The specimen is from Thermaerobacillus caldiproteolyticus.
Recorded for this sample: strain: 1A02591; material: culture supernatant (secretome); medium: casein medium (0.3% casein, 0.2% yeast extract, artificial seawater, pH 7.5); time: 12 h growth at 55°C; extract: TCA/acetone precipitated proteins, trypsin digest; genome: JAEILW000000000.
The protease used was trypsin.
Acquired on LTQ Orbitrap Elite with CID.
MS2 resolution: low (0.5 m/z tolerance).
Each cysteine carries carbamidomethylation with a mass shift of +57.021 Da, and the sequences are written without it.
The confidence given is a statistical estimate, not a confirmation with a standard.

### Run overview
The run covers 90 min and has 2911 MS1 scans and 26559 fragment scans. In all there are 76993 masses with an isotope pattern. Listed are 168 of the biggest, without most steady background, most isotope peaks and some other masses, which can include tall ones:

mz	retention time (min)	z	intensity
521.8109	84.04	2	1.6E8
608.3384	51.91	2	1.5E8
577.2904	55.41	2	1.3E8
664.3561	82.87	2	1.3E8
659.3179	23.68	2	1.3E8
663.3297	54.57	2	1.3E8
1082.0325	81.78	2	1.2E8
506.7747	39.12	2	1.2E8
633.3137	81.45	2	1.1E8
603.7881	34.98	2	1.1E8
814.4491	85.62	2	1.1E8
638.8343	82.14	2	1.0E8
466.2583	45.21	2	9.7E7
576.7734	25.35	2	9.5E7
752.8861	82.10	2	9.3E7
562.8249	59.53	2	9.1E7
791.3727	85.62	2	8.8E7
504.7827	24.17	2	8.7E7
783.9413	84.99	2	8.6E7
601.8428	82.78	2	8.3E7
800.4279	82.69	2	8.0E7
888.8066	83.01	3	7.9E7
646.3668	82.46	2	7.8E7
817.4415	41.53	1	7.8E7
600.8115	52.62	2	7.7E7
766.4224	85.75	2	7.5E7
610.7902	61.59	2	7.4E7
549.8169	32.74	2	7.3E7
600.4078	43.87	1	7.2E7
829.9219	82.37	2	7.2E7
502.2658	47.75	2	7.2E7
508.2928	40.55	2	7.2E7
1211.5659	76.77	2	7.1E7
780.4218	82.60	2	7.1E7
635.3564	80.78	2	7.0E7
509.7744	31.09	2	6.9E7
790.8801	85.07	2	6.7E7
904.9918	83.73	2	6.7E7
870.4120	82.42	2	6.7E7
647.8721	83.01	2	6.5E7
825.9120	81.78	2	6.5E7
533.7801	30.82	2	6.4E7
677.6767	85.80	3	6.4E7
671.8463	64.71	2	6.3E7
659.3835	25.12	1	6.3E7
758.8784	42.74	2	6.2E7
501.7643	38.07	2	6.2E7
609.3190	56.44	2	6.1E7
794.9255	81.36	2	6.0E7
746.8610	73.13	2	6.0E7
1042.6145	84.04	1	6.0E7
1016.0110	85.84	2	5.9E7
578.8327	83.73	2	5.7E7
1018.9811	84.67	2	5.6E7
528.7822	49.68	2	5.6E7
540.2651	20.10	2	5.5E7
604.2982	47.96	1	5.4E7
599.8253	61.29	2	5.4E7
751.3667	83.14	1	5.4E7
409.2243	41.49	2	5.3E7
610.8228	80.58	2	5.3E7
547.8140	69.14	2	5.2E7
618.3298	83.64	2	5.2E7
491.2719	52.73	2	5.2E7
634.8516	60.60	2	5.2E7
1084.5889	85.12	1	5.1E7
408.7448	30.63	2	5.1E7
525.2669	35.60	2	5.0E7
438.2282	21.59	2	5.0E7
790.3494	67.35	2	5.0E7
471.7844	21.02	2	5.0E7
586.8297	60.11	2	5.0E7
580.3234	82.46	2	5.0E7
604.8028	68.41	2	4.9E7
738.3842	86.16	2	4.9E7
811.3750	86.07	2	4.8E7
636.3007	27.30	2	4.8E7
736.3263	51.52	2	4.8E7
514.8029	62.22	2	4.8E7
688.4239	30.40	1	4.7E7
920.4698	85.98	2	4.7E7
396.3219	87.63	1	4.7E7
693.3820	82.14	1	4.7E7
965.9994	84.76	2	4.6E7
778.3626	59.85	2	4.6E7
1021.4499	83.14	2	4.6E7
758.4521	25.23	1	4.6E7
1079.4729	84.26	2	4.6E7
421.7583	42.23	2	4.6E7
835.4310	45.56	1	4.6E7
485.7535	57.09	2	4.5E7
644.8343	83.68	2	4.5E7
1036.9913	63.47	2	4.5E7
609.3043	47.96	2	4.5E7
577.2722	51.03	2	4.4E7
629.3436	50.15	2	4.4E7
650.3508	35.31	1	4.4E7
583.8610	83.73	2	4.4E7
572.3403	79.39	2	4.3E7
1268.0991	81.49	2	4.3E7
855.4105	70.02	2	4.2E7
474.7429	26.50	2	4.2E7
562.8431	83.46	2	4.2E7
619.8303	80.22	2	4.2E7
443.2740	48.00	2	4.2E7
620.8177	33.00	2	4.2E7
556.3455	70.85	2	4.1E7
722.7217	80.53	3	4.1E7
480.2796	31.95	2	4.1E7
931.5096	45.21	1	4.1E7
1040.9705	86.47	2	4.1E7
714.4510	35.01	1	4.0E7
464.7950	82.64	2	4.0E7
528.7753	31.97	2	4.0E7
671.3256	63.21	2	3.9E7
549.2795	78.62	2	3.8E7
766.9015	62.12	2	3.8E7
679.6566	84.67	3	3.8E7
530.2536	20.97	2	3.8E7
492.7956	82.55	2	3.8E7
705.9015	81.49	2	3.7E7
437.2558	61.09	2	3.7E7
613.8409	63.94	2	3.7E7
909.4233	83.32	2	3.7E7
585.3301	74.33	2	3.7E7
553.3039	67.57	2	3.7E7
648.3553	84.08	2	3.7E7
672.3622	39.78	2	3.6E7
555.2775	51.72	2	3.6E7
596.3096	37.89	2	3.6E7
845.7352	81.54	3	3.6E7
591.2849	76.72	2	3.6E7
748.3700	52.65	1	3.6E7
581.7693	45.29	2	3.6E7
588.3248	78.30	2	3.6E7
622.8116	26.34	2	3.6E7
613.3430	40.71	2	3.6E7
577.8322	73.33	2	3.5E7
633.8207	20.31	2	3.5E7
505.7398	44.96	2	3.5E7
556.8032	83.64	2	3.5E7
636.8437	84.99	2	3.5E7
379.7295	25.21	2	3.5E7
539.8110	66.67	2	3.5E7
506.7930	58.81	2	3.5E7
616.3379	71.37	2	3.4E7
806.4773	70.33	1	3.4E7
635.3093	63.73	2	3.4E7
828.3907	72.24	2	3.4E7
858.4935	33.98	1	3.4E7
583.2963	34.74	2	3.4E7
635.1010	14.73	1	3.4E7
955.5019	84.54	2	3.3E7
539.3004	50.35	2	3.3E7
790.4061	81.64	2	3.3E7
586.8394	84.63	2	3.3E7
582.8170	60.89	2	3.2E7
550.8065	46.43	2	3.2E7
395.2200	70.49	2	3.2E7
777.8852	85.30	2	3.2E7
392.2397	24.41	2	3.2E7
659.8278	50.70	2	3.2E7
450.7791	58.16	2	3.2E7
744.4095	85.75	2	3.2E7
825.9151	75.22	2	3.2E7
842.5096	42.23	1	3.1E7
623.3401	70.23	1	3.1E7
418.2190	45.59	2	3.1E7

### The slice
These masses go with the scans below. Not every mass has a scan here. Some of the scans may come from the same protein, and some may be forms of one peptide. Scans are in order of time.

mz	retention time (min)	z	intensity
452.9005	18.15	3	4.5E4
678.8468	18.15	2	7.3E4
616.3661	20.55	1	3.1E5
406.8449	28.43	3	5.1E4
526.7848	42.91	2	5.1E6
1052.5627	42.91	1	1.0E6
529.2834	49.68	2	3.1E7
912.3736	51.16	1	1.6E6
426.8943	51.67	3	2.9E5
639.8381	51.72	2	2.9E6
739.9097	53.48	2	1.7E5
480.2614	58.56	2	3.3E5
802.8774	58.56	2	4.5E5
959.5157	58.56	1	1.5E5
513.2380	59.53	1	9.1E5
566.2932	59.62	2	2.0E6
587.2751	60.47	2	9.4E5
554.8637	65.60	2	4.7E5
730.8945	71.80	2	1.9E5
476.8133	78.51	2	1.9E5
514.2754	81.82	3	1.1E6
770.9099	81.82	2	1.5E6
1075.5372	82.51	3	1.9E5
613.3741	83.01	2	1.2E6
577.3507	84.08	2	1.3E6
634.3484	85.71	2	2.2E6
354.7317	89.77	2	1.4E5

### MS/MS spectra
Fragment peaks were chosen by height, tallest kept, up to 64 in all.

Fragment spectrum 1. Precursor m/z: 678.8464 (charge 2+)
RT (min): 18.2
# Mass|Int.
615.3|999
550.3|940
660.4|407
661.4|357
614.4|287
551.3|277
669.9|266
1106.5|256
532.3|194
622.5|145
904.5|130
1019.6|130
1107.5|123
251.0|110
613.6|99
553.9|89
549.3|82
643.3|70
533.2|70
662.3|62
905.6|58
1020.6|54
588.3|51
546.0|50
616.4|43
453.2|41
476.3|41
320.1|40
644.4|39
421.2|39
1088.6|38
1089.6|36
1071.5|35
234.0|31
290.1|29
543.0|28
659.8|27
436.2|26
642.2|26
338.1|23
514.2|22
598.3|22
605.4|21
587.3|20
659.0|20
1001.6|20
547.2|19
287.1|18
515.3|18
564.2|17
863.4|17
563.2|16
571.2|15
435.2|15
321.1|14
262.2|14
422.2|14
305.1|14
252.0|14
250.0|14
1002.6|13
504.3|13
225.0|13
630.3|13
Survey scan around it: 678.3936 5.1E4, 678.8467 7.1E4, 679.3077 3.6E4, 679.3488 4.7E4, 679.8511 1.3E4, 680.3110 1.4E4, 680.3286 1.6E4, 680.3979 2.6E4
Explained peaks: [(476.3, "y4"), (605.4, "y5 +E"), (904.5, "y8 +GNK"), (1019.6, "y9 +N(+0.98)"), (1106.5, "y10 +S"), (553.9, "y10²⁺"), (622.5, "y11²⁺ +H"), (251.0, "b2 +IH"), (338.1, "b3 +S"), (453.2, "b4 +N(+0.98)"), (587.3, "y5-H2O"), (588.3, "y5-NH3"), (1088.6, "y10-H2O"), (320.1, "b3-H2O"), (436.2, "b4-NH3"), (669.9, "prec-H2O²⁺"), (905.6, "y8 M+1"), (1020.6, "y9 M+1"), (1107.5, "y10 M+1")]
Possible identities: {"IHSN(+0.98)GNKESITR": 0.98}

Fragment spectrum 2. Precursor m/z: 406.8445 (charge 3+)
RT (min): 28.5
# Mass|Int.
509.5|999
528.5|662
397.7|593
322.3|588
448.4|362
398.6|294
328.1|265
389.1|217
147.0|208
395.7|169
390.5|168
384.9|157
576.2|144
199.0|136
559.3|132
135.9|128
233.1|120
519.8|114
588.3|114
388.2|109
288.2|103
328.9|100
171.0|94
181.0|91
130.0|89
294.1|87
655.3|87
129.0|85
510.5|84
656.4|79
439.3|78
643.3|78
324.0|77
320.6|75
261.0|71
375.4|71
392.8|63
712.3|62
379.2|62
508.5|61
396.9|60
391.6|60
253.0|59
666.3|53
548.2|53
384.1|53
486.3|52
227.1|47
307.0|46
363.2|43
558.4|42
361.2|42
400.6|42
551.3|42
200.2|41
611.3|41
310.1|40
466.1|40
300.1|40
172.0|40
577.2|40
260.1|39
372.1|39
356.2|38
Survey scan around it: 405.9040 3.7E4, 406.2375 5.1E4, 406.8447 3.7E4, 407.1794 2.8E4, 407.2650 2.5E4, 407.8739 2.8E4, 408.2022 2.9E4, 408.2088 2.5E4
Explained peaks: [(288.2, "y2 +LR"), (643.3, "y5 +PEE"), (322.3, "y5²⁺"), (448.4, "y7²⁺ +DH"), (528.5, "y8²⁺ +C"), (324.0, "b2 +YC"), (576.2, "b4 +DH"), (466.1, "b7²⁺ +PEE"), (328.1, "b5-H2O²⁺"), (577.2, "b4 M+1")]
Possible identities: {"YCDHPEELR": 0.98}

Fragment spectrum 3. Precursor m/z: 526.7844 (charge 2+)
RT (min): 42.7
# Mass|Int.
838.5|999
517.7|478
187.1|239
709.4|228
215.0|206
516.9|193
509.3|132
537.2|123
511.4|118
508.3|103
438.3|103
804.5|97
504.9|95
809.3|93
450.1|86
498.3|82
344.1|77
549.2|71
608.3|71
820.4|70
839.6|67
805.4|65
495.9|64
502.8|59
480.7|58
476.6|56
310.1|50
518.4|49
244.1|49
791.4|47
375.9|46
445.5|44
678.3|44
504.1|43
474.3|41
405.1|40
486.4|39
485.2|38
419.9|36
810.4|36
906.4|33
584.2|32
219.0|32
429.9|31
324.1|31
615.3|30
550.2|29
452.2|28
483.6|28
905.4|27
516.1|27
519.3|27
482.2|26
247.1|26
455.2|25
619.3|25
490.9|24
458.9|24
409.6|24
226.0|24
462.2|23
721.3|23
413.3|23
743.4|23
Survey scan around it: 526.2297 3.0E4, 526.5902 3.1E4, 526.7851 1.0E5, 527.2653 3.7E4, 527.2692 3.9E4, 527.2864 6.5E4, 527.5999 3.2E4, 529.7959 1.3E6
Explained peaks: [(310.1, "y2 +YK"), (438.3, "y3 +Q"), (537.2, "y4 +V"), (608.3, "y5 +A"), (709.4, "y6 +T"), (838.5, "y7 +E"), (215.0, "b2 +TI"), (344.1, "b3 +E"), (615.3, "b6 +TAV"), (743.4, "b7 +Q"), (906.4, "b8 +Y"), (820.4, "y7-H2O"), (498.3, "b5-H2O"), (187.1, "a2"), (517.7, "prec-H2O²⁺"), (839.6, "y7 M+1")]
Possible identities: {"TIETAVQYK": 0.99}

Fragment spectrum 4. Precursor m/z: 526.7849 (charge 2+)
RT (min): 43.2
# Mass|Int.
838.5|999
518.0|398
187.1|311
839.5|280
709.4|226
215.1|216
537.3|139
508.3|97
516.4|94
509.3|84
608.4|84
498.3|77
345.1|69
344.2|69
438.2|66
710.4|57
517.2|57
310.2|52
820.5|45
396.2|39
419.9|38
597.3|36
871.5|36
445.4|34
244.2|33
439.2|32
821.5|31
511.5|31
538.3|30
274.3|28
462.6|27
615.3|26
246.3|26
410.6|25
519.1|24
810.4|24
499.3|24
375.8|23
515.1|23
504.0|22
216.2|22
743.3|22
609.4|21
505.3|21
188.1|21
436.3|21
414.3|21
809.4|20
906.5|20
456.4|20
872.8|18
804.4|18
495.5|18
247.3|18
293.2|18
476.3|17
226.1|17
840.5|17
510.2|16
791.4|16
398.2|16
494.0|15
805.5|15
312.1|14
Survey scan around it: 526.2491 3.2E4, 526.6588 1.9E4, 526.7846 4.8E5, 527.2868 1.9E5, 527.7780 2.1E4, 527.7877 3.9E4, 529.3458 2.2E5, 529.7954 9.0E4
The same precursor as scan 3. Recurring here: scan 3's b7, b8, y2, y3, y4, y5, y6 and y7.
Explained peaks: [(310.2, "y2 +YK"), (438.2, "y3 +Q"), (537.3, "y4 +V"), (608.4, "y5 +A"), (709.4, "y6 +T"), (838.5, "y7 +E"), (215.1, "b2 +TI"), (344.2, "b3 +E"), (516.4, "b5 +TA"), (615.3, "b6 +V"), (743.3, "b7 +Q"), (906.5, "b8 +Y"), (820.5, "y7-H2O"), (498.3, "b5-H2O"), (597.3, "b6-H2O"), (187.1, "a2"), (518.0, "prec-H2O²⁺"), (499.3, "b5-H2O M+1"), (538.3, "y4 M+1"), (609.4, "y5 M+1"), (710.4, "y6 M+1"), (839.5, "y7 M+1")]
Possible identities: {"TIETAVQYK": 0.99}

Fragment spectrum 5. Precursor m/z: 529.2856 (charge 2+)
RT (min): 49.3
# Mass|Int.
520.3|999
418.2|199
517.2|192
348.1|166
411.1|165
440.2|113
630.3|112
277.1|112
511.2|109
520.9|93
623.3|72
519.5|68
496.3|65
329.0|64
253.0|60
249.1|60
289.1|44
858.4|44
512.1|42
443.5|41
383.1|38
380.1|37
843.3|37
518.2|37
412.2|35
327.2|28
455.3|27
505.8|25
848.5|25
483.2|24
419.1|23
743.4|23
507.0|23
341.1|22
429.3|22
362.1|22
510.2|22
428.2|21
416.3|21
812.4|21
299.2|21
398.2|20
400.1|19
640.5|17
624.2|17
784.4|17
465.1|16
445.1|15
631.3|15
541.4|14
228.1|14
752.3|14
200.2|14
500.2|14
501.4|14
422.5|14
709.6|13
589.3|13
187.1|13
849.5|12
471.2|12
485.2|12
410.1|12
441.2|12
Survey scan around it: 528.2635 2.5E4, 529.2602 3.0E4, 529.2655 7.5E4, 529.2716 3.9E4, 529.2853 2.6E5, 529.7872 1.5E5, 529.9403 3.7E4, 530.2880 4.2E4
Explained peaks: [(289.1, "y2 +NR"), (418.2, "y3 +E"), (517.2, "y4 +V"), (630.3, "y5 +L"), (743.4, "y6 +L"), (858.4, "y7 +D"), (428.2, "b4"), (411.1, "b4-NH3"), (623.3, "b6-NH3"), (520.3, "prec-H2O²⁺"), (412.2, "b4-NH3 M+1"), (419.1, "y3 M+1"), (518.2, "y4 M+1"), (624.2, "b6-NH3 M+1"), (631.3, "y5 M+1")]
Possible identities: {"QADLLVENR": 0.99}

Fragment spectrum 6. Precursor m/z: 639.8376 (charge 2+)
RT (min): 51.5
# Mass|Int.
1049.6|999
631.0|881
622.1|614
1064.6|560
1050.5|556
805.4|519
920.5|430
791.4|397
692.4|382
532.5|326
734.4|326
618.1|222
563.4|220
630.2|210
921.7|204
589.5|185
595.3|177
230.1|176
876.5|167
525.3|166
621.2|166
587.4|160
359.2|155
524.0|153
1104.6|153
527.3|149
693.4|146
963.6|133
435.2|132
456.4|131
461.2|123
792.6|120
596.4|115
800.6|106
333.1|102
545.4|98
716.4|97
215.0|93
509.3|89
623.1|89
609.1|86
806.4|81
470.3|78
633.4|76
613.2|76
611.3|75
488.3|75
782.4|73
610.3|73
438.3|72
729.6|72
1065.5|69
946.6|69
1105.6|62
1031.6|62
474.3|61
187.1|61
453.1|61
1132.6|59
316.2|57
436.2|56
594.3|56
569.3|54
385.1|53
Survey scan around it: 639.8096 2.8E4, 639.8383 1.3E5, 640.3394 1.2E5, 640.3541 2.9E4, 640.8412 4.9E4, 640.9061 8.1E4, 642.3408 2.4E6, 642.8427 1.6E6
Explained peaks: [(435.2, "y3 +FIR"), (563.4, "y4 +Q"), (692.4, "y5 +E"), (791.4, "y6 +V"), (920.5, "y7 +E"), (1049.6, "y8 +E"), (525.3, "y8²⁺"), (589.5, "y9²⁺ +K"), (230.1, "b2 +TK"), (359.2, "b3 +E"), (488.3, "b4 +E"), (587.4, "b5 +V"), (716.4, "b6 +E"), (1104.6, "b9 +QFI"), (545.4, "y4-H2O"), (1031.6, "y8-H2O"), (470.3, "b4-H2O"), (569.3, "b5-H2O"), (631.0, "prec-H2O²⁺"), (693.4, "y5 M+1"), (792.6, "y6 M+1"), (921.7, "y7 M+1"), (1050.5, "y8 M+1"), (1105.6, "b9 M+1")]
Possible identities: {"TKEEVEQFIR": 0.99}

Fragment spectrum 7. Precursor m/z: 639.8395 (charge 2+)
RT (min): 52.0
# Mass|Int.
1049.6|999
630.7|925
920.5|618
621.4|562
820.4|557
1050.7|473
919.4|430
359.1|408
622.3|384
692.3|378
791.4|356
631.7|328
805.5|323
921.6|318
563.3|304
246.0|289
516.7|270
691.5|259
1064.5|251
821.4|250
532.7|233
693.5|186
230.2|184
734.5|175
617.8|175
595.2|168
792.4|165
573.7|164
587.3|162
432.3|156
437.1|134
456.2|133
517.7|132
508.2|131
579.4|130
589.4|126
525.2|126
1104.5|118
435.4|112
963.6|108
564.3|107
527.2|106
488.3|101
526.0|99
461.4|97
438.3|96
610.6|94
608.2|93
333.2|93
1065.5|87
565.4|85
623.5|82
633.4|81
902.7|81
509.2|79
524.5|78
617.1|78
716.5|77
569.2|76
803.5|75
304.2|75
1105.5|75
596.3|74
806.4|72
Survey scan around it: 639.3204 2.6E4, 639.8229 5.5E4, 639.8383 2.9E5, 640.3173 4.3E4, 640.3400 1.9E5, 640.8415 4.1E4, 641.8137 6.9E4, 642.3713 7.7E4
The same precursor as scan 6. The peaks in common include scan 6's b9, y4, y5, y6, y7, y8, y8²⁺ and y9²⁺.
Explained peaks: [(563.3, "y4"), (692.3, "y5 +E"), (791.4, "y6 +V"), (920.5, "y7 +E"), (1049.6, "y8 +E"), (525.2, "y8²⁺"), (589.4, "y9²⁺ +K"), (230.2, "b2 +TK"), (359.1, "b3 +E"), (488.3, "b4 +E"), (587.3, "b5 +V"), (716.5, "b6 +E"), (1104.5, "b9 +QFI"), (569.2, "b5-H2O"), (630.7, "prec-H2O²⁺"), (564.3, "y4 M+1"), (792.4, "y6 M+1"), (921.6, "y7 M+1"), (1050.7, "y8 M+1"), (1105.5, "b9 M+1")]
Possible identities: {"TKEEVEQFIR": 0.99}

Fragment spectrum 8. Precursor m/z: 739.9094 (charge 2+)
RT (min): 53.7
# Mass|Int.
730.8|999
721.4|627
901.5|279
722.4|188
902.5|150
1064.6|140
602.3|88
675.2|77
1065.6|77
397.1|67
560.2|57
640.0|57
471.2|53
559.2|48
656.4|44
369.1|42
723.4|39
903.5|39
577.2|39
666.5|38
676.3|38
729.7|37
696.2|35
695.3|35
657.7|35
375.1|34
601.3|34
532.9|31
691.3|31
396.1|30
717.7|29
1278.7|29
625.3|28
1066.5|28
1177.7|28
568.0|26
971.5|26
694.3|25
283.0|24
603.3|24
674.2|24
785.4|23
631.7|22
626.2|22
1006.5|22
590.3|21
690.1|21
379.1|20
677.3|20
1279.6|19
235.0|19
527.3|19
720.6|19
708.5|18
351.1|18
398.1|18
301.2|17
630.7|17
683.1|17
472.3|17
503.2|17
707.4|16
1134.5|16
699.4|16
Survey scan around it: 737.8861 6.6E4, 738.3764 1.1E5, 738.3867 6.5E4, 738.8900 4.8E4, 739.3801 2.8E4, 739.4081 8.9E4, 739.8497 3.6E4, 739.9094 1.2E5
Explained peaks: [(375.1, "y3 +PMK"), (590.3, "y5 +SK"), (691.3, "y6 +T"), (901.5, "y8 +PI"), (1064.6, "y9 +Y"), (532.9, "y9²⁺"), (1177.7, "y10 +I"), (1278.7, "y11 +T"), (640.0, "y11²⁺"), (577.2, "b5"), (283.0, "b3-H2O"), (396.1, "b4-H2O"), (397.1, "b4-NH3"), (559.2, "b5-H2O"), (560.2, "b5-NH3"), (656.4, "b6-H2O"), (730.8, "prec-H2O²⁺"), (398.1, "b4-NH3 M+1"), (902.5, "y8 M+1"), (1065.6, "y9 M+1"), (1279.6, "y11 M+1")]
Possible identities: {"QATIYPITSKPMK at M+1": 0.99}

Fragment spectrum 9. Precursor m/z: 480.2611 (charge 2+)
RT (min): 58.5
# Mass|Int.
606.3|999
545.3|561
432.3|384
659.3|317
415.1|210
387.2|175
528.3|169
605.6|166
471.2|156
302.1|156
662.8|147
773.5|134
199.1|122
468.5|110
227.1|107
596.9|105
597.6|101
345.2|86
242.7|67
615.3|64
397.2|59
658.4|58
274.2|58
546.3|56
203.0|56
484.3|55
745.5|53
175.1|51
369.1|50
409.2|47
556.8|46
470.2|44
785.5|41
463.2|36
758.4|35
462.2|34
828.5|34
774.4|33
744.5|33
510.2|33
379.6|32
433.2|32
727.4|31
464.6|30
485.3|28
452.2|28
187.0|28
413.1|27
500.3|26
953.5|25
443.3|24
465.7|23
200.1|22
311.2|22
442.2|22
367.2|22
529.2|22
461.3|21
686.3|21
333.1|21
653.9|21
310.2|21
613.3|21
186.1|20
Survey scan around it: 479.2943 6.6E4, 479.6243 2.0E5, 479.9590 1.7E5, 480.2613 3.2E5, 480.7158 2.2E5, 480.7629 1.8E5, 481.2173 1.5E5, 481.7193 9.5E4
Explained peaks: [(175.1, "y1 +R"), (345.2, "y3 +AV"), (432.3, "y4 +S"), (545.3, "y5 +I"), (658.4, "y6 +I"), (773.5, "y7 +D"), (187.0, "b2 +AD"), (302.1, "b3 +D"), (415.1, "b4 +I"), (528.3, "b5 +I"), (615.3, "b6 +S"), (686.3, "b7 +A"), (785.5, "b8 +V"), (397.2, "b4-H2O"), (510.2, "b5-H2O"), (500.3, "a5"), (387.2, "y7²⁺ or a4"), (471.2, "prec-H2O²⁺"), (433.2, "y4 M+1"), (529.2, "b5 M+1"), (546.3, "y5 M+1"), (774.4, "y7 M+1")]
Possible identities: {"ADDIISAVR": 0.99}

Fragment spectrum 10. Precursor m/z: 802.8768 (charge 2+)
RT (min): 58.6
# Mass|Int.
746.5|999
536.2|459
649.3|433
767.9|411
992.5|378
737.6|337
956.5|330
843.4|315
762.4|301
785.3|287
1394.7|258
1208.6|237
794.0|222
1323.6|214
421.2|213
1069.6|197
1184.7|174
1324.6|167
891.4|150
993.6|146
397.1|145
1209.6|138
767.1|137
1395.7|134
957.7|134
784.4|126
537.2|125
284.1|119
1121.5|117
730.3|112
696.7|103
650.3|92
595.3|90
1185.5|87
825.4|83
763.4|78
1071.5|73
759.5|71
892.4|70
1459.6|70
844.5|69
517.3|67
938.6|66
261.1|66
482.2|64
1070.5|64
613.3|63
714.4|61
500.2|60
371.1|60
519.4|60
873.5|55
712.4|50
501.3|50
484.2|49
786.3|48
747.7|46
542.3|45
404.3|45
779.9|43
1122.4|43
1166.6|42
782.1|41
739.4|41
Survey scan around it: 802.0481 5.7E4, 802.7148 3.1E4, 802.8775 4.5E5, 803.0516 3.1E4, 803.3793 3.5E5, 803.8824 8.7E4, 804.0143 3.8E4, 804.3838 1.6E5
Explained peaks: [(261.1, "y2 +NK"), (421.2, "y3 +C"), (536.2, "y4 +D"), (649.3, "y5 +I"), (762.4, "y6 +I"), (891.4, "y7 +E"), (992.5, "y8 +T"), (1121.5, "y9 +E"), (1208.6, "y10 +S"), (1323.6, "y11 +D"), (1394.7, "y12 +A"), (746.5, "y13²⁺ +P"), (397.1, "b4"), (484.2, "b5 +S"), (613.3, "b6 +E"), (714.4, "b7 +T"), (843.4, "b8 +E"), (956.5, "b9 +I"), (1069.6, "b10 +I"), (1184.7, "b11 +D"), (404.3, "y3-NH3"), (873.5, "y7-H2O"), (737.6, "y13-H2O²⁺"), (595.3, "b6-H2O"), (825.4, "b8-H2O"), (938.6, "b9-H2O"), (1166.6, "b11-H2O"), (794.0, "prec-H2O²⁺"), (537.2, "y4 M+1"), (650.3, "y5 M+1"), (763.4, "y6 M+1"), (844.5, "b8 M+1"), (892.4, "y7 M+1"), (993.6, "y8 M+1"), (1070.5, "b10 M+1"), (1122.4, "y9 M+1"), (1185.5, "b11 M+1"), (1209.6, "y10 M+1"), (1324.6, "y11 M+1"), (1395.7, "y12 M+1")]
Possible identities: {"LPADSETEIIDCNK": 0.99}

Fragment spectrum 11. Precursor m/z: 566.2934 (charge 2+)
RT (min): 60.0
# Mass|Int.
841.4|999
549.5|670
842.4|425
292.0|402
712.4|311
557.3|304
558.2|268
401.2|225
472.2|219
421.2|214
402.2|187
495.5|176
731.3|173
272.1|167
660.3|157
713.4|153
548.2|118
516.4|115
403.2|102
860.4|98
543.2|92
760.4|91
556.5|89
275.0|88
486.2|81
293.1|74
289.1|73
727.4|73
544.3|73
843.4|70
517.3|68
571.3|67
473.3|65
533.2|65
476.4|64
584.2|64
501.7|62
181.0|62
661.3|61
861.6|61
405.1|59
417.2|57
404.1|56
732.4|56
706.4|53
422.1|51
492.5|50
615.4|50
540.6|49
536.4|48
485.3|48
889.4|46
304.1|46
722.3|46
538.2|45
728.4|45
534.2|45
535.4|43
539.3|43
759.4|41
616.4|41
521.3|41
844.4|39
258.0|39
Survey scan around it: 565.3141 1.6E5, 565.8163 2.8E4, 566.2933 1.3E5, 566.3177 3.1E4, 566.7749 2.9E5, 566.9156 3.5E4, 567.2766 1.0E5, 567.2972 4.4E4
Explained peaks: [(401.2, "y3 +EPR"), (472.2, "y4 +A"), (571.3, "y5 +V"), (727.4, "y7 +GV"), (842.4, "y8 +D"), (495.5, "y9²⁺ +F"), (405.1, "b4"), (660.3, "b7 +GVV"), (731.3, "b8 +A"), (860.4, "b9 +E"), (486.2, "y9-H2O²⁺"), (543.2, "b6-H2O"), (533.2, "a6"), (272.1, "b3-H2O or y2"), (557.3, "prec-H2O²⁺"), (473.3, "y4 M+1"), (661.3, "b7 M+1"), (732.4, "b8 M+1"), (843.4, "y8 M+1")]
Possible identities: {"AAFDGVVAEPR": 0.99}

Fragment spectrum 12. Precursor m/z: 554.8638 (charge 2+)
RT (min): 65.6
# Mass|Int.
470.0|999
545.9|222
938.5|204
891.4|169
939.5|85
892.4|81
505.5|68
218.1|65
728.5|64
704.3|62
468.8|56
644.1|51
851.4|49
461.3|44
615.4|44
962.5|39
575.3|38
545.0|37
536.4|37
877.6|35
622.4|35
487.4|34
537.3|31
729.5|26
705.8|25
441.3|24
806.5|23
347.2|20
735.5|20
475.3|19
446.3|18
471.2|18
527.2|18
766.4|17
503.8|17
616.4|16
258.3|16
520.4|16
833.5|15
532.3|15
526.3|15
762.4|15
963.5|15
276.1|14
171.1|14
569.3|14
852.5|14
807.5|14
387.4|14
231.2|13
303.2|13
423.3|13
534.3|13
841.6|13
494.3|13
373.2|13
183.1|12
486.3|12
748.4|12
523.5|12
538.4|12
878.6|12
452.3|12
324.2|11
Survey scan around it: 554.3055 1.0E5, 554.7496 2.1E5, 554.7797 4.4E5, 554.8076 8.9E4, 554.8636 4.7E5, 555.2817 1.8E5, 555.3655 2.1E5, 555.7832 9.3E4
Explained peaks: [(487.4, "y4"), (615.4, "y5 +Q"), (728.5, "y6 +I"), (938.5, "y8 +PI"), (470.0, "y8²⁺"), (505.5, "y9²⁺ +A"), (622.4, "b6"), (806.5, "b8 +AL"), (545.9, "prec-H2O²⁺"), (616.4, "y5 M+1"), (729.5, "y6 M+1"), (807.5, "b8 M+1"), (939.5, "y8 M+1")]
Possible identities: {"VAPIIQALKR": 0.99}

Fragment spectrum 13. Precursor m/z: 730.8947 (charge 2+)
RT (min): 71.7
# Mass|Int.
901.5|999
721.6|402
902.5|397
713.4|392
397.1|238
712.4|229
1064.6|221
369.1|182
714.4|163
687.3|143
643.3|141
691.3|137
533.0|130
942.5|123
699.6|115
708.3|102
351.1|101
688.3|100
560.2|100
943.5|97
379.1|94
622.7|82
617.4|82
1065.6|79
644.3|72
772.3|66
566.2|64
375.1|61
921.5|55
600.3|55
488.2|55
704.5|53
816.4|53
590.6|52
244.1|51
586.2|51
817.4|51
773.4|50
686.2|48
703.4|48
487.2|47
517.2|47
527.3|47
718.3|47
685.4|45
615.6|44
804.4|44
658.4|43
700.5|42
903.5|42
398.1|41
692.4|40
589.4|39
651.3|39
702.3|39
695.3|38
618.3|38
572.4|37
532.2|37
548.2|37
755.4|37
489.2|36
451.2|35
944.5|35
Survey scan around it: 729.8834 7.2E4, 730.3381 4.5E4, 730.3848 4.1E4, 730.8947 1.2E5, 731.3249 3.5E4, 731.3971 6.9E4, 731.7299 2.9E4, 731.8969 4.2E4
Explained peaks: [(375.1, "y3 +PMK"), (691.3, "y6 +TSK"), (804.4, "y7 +I"), (901.5, "y8 +P"), (1064.6, "y9 +Y"), (533.0, "y9²⁺"), (589.4, "y10²⁺ +I"), (397.1, "b4"), (560.2, "b5 +Y"), (379.1, "b4-H2O"), (369.1, "a4"), (532.2, "a5"), (721.6, "prec-H2O²⁺"), (398.1, "b4 M+1"), (692.4, "y6 M+1"), (902.5, "y8 M+1"), (1065.6, "y9 M+1")]
Possible identities: {"(-17.03)-QATIYPITSKPMK": 0.90}

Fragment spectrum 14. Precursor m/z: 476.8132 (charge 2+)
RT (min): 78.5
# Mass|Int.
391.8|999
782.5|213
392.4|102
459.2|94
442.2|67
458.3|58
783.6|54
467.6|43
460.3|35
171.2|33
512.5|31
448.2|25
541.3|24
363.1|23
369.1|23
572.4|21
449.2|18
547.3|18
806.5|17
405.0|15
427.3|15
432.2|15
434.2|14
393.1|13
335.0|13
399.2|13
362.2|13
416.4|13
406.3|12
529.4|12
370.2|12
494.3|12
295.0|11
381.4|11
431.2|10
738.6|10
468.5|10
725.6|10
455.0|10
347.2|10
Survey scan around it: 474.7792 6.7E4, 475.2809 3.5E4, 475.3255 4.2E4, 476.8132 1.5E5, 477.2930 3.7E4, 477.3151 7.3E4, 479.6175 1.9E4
Compared with scan 12, the neutral mass is about 156.10 Da lighter. Shifted by that mass, divided by the ion's charge: that scan's y5 to 459.2 (y4 here), y6 to 572.4 (y5 here), y8 to 782.5 (y7 here), y8²⁺ to 391.8 (y7²⁺ here).
Explained peaks: [(459.2, "y4"), (572.4, "y5 +I"), (782.5, "y7 +PI"), (391.8, "y7²⁺"), (171.2, "b2 +VA"), (442.2, "y4-NH3"), (363.1, "b4-H2O"), (460.3, "y4 M+1"), (783.6, "y7 M+1")]
Possible identities: {"VAPIIQALK": 0.99}

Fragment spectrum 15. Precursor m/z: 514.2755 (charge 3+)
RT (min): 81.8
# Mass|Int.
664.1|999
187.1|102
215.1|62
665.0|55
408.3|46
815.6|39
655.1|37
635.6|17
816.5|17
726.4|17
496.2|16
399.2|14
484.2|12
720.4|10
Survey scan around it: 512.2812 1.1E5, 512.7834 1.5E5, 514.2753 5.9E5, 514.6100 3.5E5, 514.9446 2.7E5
Explained peaks: [(815.6, "y7"), (408.3, "y7²⁺"), (664.1, "y12²⁺"), (215.1, "b2 +TL"), (726.4, "b7"), (655.1, "y12-H2O²⁺"), (187.1, "a2"), (816.5, "y7 M+1")]
Possible identities: {"TLGGFHIPETALER": 0.90}

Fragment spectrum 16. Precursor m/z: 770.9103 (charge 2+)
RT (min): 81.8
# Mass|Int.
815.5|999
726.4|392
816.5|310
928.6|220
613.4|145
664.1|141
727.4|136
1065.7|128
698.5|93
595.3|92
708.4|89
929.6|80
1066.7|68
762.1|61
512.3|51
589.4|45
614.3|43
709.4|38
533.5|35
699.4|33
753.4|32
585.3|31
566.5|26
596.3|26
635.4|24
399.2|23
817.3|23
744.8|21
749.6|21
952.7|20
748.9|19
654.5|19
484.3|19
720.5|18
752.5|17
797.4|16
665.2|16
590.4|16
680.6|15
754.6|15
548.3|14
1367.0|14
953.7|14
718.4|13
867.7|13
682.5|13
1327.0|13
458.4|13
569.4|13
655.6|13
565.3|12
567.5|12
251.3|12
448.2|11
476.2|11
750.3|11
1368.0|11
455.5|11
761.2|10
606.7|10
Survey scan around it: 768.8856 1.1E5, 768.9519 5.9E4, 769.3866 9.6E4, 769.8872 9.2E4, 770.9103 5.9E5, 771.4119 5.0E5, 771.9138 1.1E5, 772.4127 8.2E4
Same neutral mass as scan 15, at another charge and at about the same time. Shared peaks include that scan's b7, y7 and y12²⁺.
Explained peaks: [(589.4, "y5"), (718.4, "y6 +E"), (815.5, "y7 +P"), (928.6, "y8 +I"), (1065.7, "y9 +H"), (533.5, "y9²⁺"), (635.4, "y11²⁺ +GF"), (664.1, "y12²⁺ +G"), (613.4, "b6"), (726.4, "b7 +I"), (595.3, "b6-H2O"), (708.4, "b7-H2O"), (585.3, "a6"), (698.5, "a7"), (762.1, "prec-H2O²⁺"), (590.4, "y5 M+1"), (614.3, "b6 M+1"), (709.4, "b7-H2O M+1"), (727.4, "b7 M+1"), (816.5, "y7 M+1"), (929.6, "y8 M+1"), (1066.7, "y9 M+1")]
Possible identities: {"TLGGFHIPETALER": 0.99}

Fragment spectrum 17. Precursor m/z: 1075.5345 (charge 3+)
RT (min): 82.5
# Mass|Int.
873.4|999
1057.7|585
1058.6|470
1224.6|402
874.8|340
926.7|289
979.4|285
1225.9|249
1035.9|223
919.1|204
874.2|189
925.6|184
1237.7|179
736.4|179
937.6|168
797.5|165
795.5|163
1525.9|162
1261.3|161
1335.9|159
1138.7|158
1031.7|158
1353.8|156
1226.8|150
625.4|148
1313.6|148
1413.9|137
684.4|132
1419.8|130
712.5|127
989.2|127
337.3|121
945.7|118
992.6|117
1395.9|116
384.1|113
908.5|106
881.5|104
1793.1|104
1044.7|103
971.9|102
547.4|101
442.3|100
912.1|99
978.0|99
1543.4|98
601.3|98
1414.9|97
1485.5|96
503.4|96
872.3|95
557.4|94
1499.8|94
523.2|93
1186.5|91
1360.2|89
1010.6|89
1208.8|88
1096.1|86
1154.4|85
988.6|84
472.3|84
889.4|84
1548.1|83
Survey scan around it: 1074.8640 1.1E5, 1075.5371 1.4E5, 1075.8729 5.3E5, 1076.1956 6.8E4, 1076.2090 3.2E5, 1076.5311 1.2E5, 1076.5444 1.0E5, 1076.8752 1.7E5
Explained peaks: nothing assigned
Possible identities: no reliable match

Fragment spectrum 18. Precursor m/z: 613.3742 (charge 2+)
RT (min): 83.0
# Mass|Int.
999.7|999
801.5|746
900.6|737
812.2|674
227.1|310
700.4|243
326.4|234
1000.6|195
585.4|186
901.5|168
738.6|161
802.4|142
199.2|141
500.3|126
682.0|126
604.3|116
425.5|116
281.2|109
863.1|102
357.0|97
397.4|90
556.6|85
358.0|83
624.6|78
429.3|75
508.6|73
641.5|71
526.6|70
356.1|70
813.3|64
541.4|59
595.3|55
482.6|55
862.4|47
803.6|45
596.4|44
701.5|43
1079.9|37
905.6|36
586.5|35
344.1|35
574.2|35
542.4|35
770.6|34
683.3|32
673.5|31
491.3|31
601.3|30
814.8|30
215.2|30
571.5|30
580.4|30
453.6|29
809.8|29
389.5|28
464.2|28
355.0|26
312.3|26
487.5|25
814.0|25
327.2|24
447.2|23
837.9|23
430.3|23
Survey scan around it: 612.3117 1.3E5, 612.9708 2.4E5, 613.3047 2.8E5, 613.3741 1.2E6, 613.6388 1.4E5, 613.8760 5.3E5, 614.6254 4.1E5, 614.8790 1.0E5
Explained peaks: [(389.5, "y3 +LEK"), (585.4, "y5 +PV"), (700.4, "y6 +D"), (801.5, "y7 +T"), (900.6, "y8 +V"), (999.7, "y9 +V"), (500.3, "y9²⁺"), (227.1, "b2 +IL"), (326.4, "b3 +V"), (425.5, "b4 +V"), (526.6, "b5 +T"), (641.5, "b6 +D"), (738.6, "b7 +P"), (199.2, "a2"), (397.4, "a4"), (604.3, "prec-H2O²⁺"), (586.5, "y5 M+1"), (701.5, "y6 M+1"), (802.4, "y7 M+1"), (901.5, "y8 M+1"), (1000.6, "y9 M+1")]
Possible identities: {"ILVVTDPVLEK": 0.99}

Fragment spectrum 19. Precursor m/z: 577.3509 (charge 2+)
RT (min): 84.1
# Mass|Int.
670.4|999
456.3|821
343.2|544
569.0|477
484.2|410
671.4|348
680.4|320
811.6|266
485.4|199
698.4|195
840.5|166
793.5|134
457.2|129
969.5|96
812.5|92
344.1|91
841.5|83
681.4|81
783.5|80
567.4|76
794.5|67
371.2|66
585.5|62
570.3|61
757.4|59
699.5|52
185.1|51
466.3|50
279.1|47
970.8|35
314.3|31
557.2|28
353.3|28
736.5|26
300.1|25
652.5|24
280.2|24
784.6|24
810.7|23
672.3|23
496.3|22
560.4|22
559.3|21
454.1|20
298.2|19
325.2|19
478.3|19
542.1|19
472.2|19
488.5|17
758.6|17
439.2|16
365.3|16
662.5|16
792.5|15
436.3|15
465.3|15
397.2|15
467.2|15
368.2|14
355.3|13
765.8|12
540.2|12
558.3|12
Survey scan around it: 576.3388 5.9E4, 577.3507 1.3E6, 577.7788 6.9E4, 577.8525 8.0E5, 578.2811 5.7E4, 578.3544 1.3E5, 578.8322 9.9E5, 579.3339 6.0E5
Explained peaks: [(343.2, "y3 +PAR"), (456.3, "y4 +L"), (670.4, "y6 +TI"), (783.5, "y7 +I"), (840.5, "y8 +G"), (969.5, "y9 +E"), (185.1, "b2 +AL"), (314.3, "b3 +E"), (371.2, "b4 +G"), (484.2, "b5 +I"), (698.4, "b7 +TI"), (811.6, "b8 +L"), (652.5, "y6-H2O"), (353.3, "b4-H2O"), (466.3, "b5-H2O"), (567.4, "b6-H2O"), (680.4, "b7-H2O"), (793.5, "b8-H2O"), (457.2, "y4 M+1"), (467.2, "b5-H2O M+1"), (671.4, "y6 M+1"), (681.4, "b7-H2O M+1"), (699.5, "b7 M+1"), (784.6, "y7 M+1"), (794.5, "b8-H2O M+1"), (812.5, "b8 M+1"), (841.5, "y8 M+1")]
Possible identities: {"ALEGITILPAR": 0.99}

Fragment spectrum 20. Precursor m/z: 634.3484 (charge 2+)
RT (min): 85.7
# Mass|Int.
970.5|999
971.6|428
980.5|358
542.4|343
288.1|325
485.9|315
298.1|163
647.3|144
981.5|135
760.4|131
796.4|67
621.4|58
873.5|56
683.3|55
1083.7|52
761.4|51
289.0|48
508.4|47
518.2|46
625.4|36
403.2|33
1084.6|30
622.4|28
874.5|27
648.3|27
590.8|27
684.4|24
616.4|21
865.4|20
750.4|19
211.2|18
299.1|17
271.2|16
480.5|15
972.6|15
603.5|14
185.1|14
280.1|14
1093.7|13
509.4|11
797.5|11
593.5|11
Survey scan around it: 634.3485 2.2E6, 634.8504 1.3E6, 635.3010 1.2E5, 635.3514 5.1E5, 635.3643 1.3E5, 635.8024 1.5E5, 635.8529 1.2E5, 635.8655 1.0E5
Explained peaks: [(288.1, "y2 +IR"), (403.2, "y3 +D"), (518.2, "y4 +D"), (647.3, "y5 +E"), (760.4, "y6 +L"), (873.5, "y7 +L"), (970.5, "y8 +P"), (485.9, "y8²⁺"), (1083.7, "y9 +L"), (542.4, "y9²⁺"), (590.8, "y10²⁺ +P"), (298.1, "b3 +SPL"), (508.4, "b5 +PL"), (621.4, "b6 +L"), (750.4, "b7 +E"), (980.5, "b9 +DD"), (280.1, "b3-H2O"), (625.4, "prec-H2O²⁺"), (509.4, "b5 M+1"), (622.4, "b6 M+1"), (648.3, "y5 M+1"), (761.4, "y6 M+1"), (874.5, "y7 M+1"), (971.6, "y8 M+1"), (981.5, "b9 M+1"), (1084.6, "y9 M+1")]
Possible identities: {"SPLPLLEDDIR": 0.99}

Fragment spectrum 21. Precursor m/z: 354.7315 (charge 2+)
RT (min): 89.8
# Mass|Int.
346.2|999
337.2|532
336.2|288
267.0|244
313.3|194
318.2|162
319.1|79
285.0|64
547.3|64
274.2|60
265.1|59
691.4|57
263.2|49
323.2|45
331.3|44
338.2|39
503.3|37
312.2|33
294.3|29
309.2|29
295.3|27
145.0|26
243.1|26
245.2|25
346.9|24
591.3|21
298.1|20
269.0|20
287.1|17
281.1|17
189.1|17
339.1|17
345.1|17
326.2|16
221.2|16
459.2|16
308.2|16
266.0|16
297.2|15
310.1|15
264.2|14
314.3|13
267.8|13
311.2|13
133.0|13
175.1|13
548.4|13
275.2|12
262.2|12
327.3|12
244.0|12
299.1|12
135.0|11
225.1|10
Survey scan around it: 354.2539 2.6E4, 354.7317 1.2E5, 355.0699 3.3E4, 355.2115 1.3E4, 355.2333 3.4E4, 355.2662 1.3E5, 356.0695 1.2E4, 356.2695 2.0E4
Explained peaks: nothing assigned
Possible identities: unidentified

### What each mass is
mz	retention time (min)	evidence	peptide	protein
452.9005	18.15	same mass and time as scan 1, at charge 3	IHSN(+0.98)GNKESITR	Imidazolonepropionase-like amidohydrolase (A0A7W0C0Y3)
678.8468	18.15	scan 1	IHSN(+0.98)GNKESITR	Imidazolonepropionase-like amidohydrolase (A0A7W0C0Y3)
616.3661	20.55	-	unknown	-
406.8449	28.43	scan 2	YCDHPEELR	Imidazolonepropionase-like amidohydrolase (A0A7W0C0Y3)
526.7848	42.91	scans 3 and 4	TIETAVQYK	Thiol-disulfide isomerase/thioredoxin (A0A7W0BZ86)
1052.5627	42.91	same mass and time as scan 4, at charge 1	TIETAVQYK	Thiol-disulfide isomerase/thioredoxin (A0A7W0BZ86)
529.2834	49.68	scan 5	QADLLVENR	Imidazolonepropionase-like amidohydrolase (A0A7W0C0Y3)
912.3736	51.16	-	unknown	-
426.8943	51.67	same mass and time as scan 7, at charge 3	TKEEVEQFIR	Thiol-disulfide isomerase/thioredoxin (A0A7W0BZ86)
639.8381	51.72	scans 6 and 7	TKEEVEQFIR	Thiol-disulfide isomerase/thioredoxin (A0A7W0BZ86)
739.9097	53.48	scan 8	QATIYPITSKPMK at M+1	Imidazolonepropionase-like amidohydrolase (A0A7W0C0Y3)
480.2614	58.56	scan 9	ADDIISAVR	Imidazolonepropionase-like amidohydrolase (A0A7W0C0Y3)
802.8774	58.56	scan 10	LPADSETEIIDCNK	Imidazolonepropionase-like amidohydrolase (A0A7W0C0Y3)
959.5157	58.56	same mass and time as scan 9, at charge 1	ADDIISAVR	Imidazolonepropionase-like amidohydrolase (A0A7W0C0Y3)
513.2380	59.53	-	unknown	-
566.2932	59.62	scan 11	AAFDGVVAEPR	long-chain-alcohol dehydrogenase (A0A7V9Z8G8)
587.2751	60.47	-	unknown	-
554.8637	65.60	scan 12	VAPIIQALKR	Imidazolonepropionase-like amidohydrolase (A0A7W0C0Y3)
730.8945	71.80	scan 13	(-17.03)-QATIYPITSKPMK	Imidazolonepropionase-like amidohydrolase (A0A7W0C0Y3)
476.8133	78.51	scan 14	VAPIIQALK	Imidazolonepropionase-like amidohydrolase (A0A7W0C0Y3)
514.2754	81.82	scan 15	TLGGFHIPETALER	long-chain-alcohol dehydrogenase (A0A7V9Z8G8)
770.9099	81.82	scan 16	TLGGFHIPETALER	long-chain-alcohol dehydrogenase (A0A7V9Z8G8)
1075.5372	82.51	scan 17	unknown	-
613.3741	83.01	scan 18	ILVVTDPVLEK	long-chain-alcohol dehydrogenase (A0A7V9Z8G8)
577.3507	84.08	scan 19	ALEGITILPAR	Imidazolonepropionase-like amidohydrolase (A0A7W0C0Y3)
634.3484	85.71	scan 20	SPLPLLEDDIR	long-chain-alcohol dehydrogenase (A0A7V9Z8G8)
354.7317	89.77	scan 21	unknown	-

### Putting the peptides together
- Scans 1, 2, 5, 8, 9, 10, 12, 13, 14 and 19: 9 peptides of Imidazolonepropionase-like amidohydrolase (HNR31_003324, A0A7W0C0Y3, Thermaerobacillus caldiproteolyticus). These scans cover residues 8-29, 38-51, 160-171, 187-205, 216-224 and 318-328 of its 375 residues.
- Scans 3, 4, 6 and 7: 2 peptides of Thiol-disulfide isomerase/thioredoxin (HNR31_000601, A0A7W0BZ86, Thermaerobacillus caldiproteolyticus). These scans cover residues 3-11 and 92-101 of its 106 residues.
- Scans 11, 15, 16, 18 and 20: 4 peptides of long-chain-alcohol dehydrogenase (HNR31_002768, A0A7V9Z8G8, Thermaerobacillus caldiproteolyticus). These scans cover residues 34-44, 340-353, 368-378 and 383-393 of its 393 residues.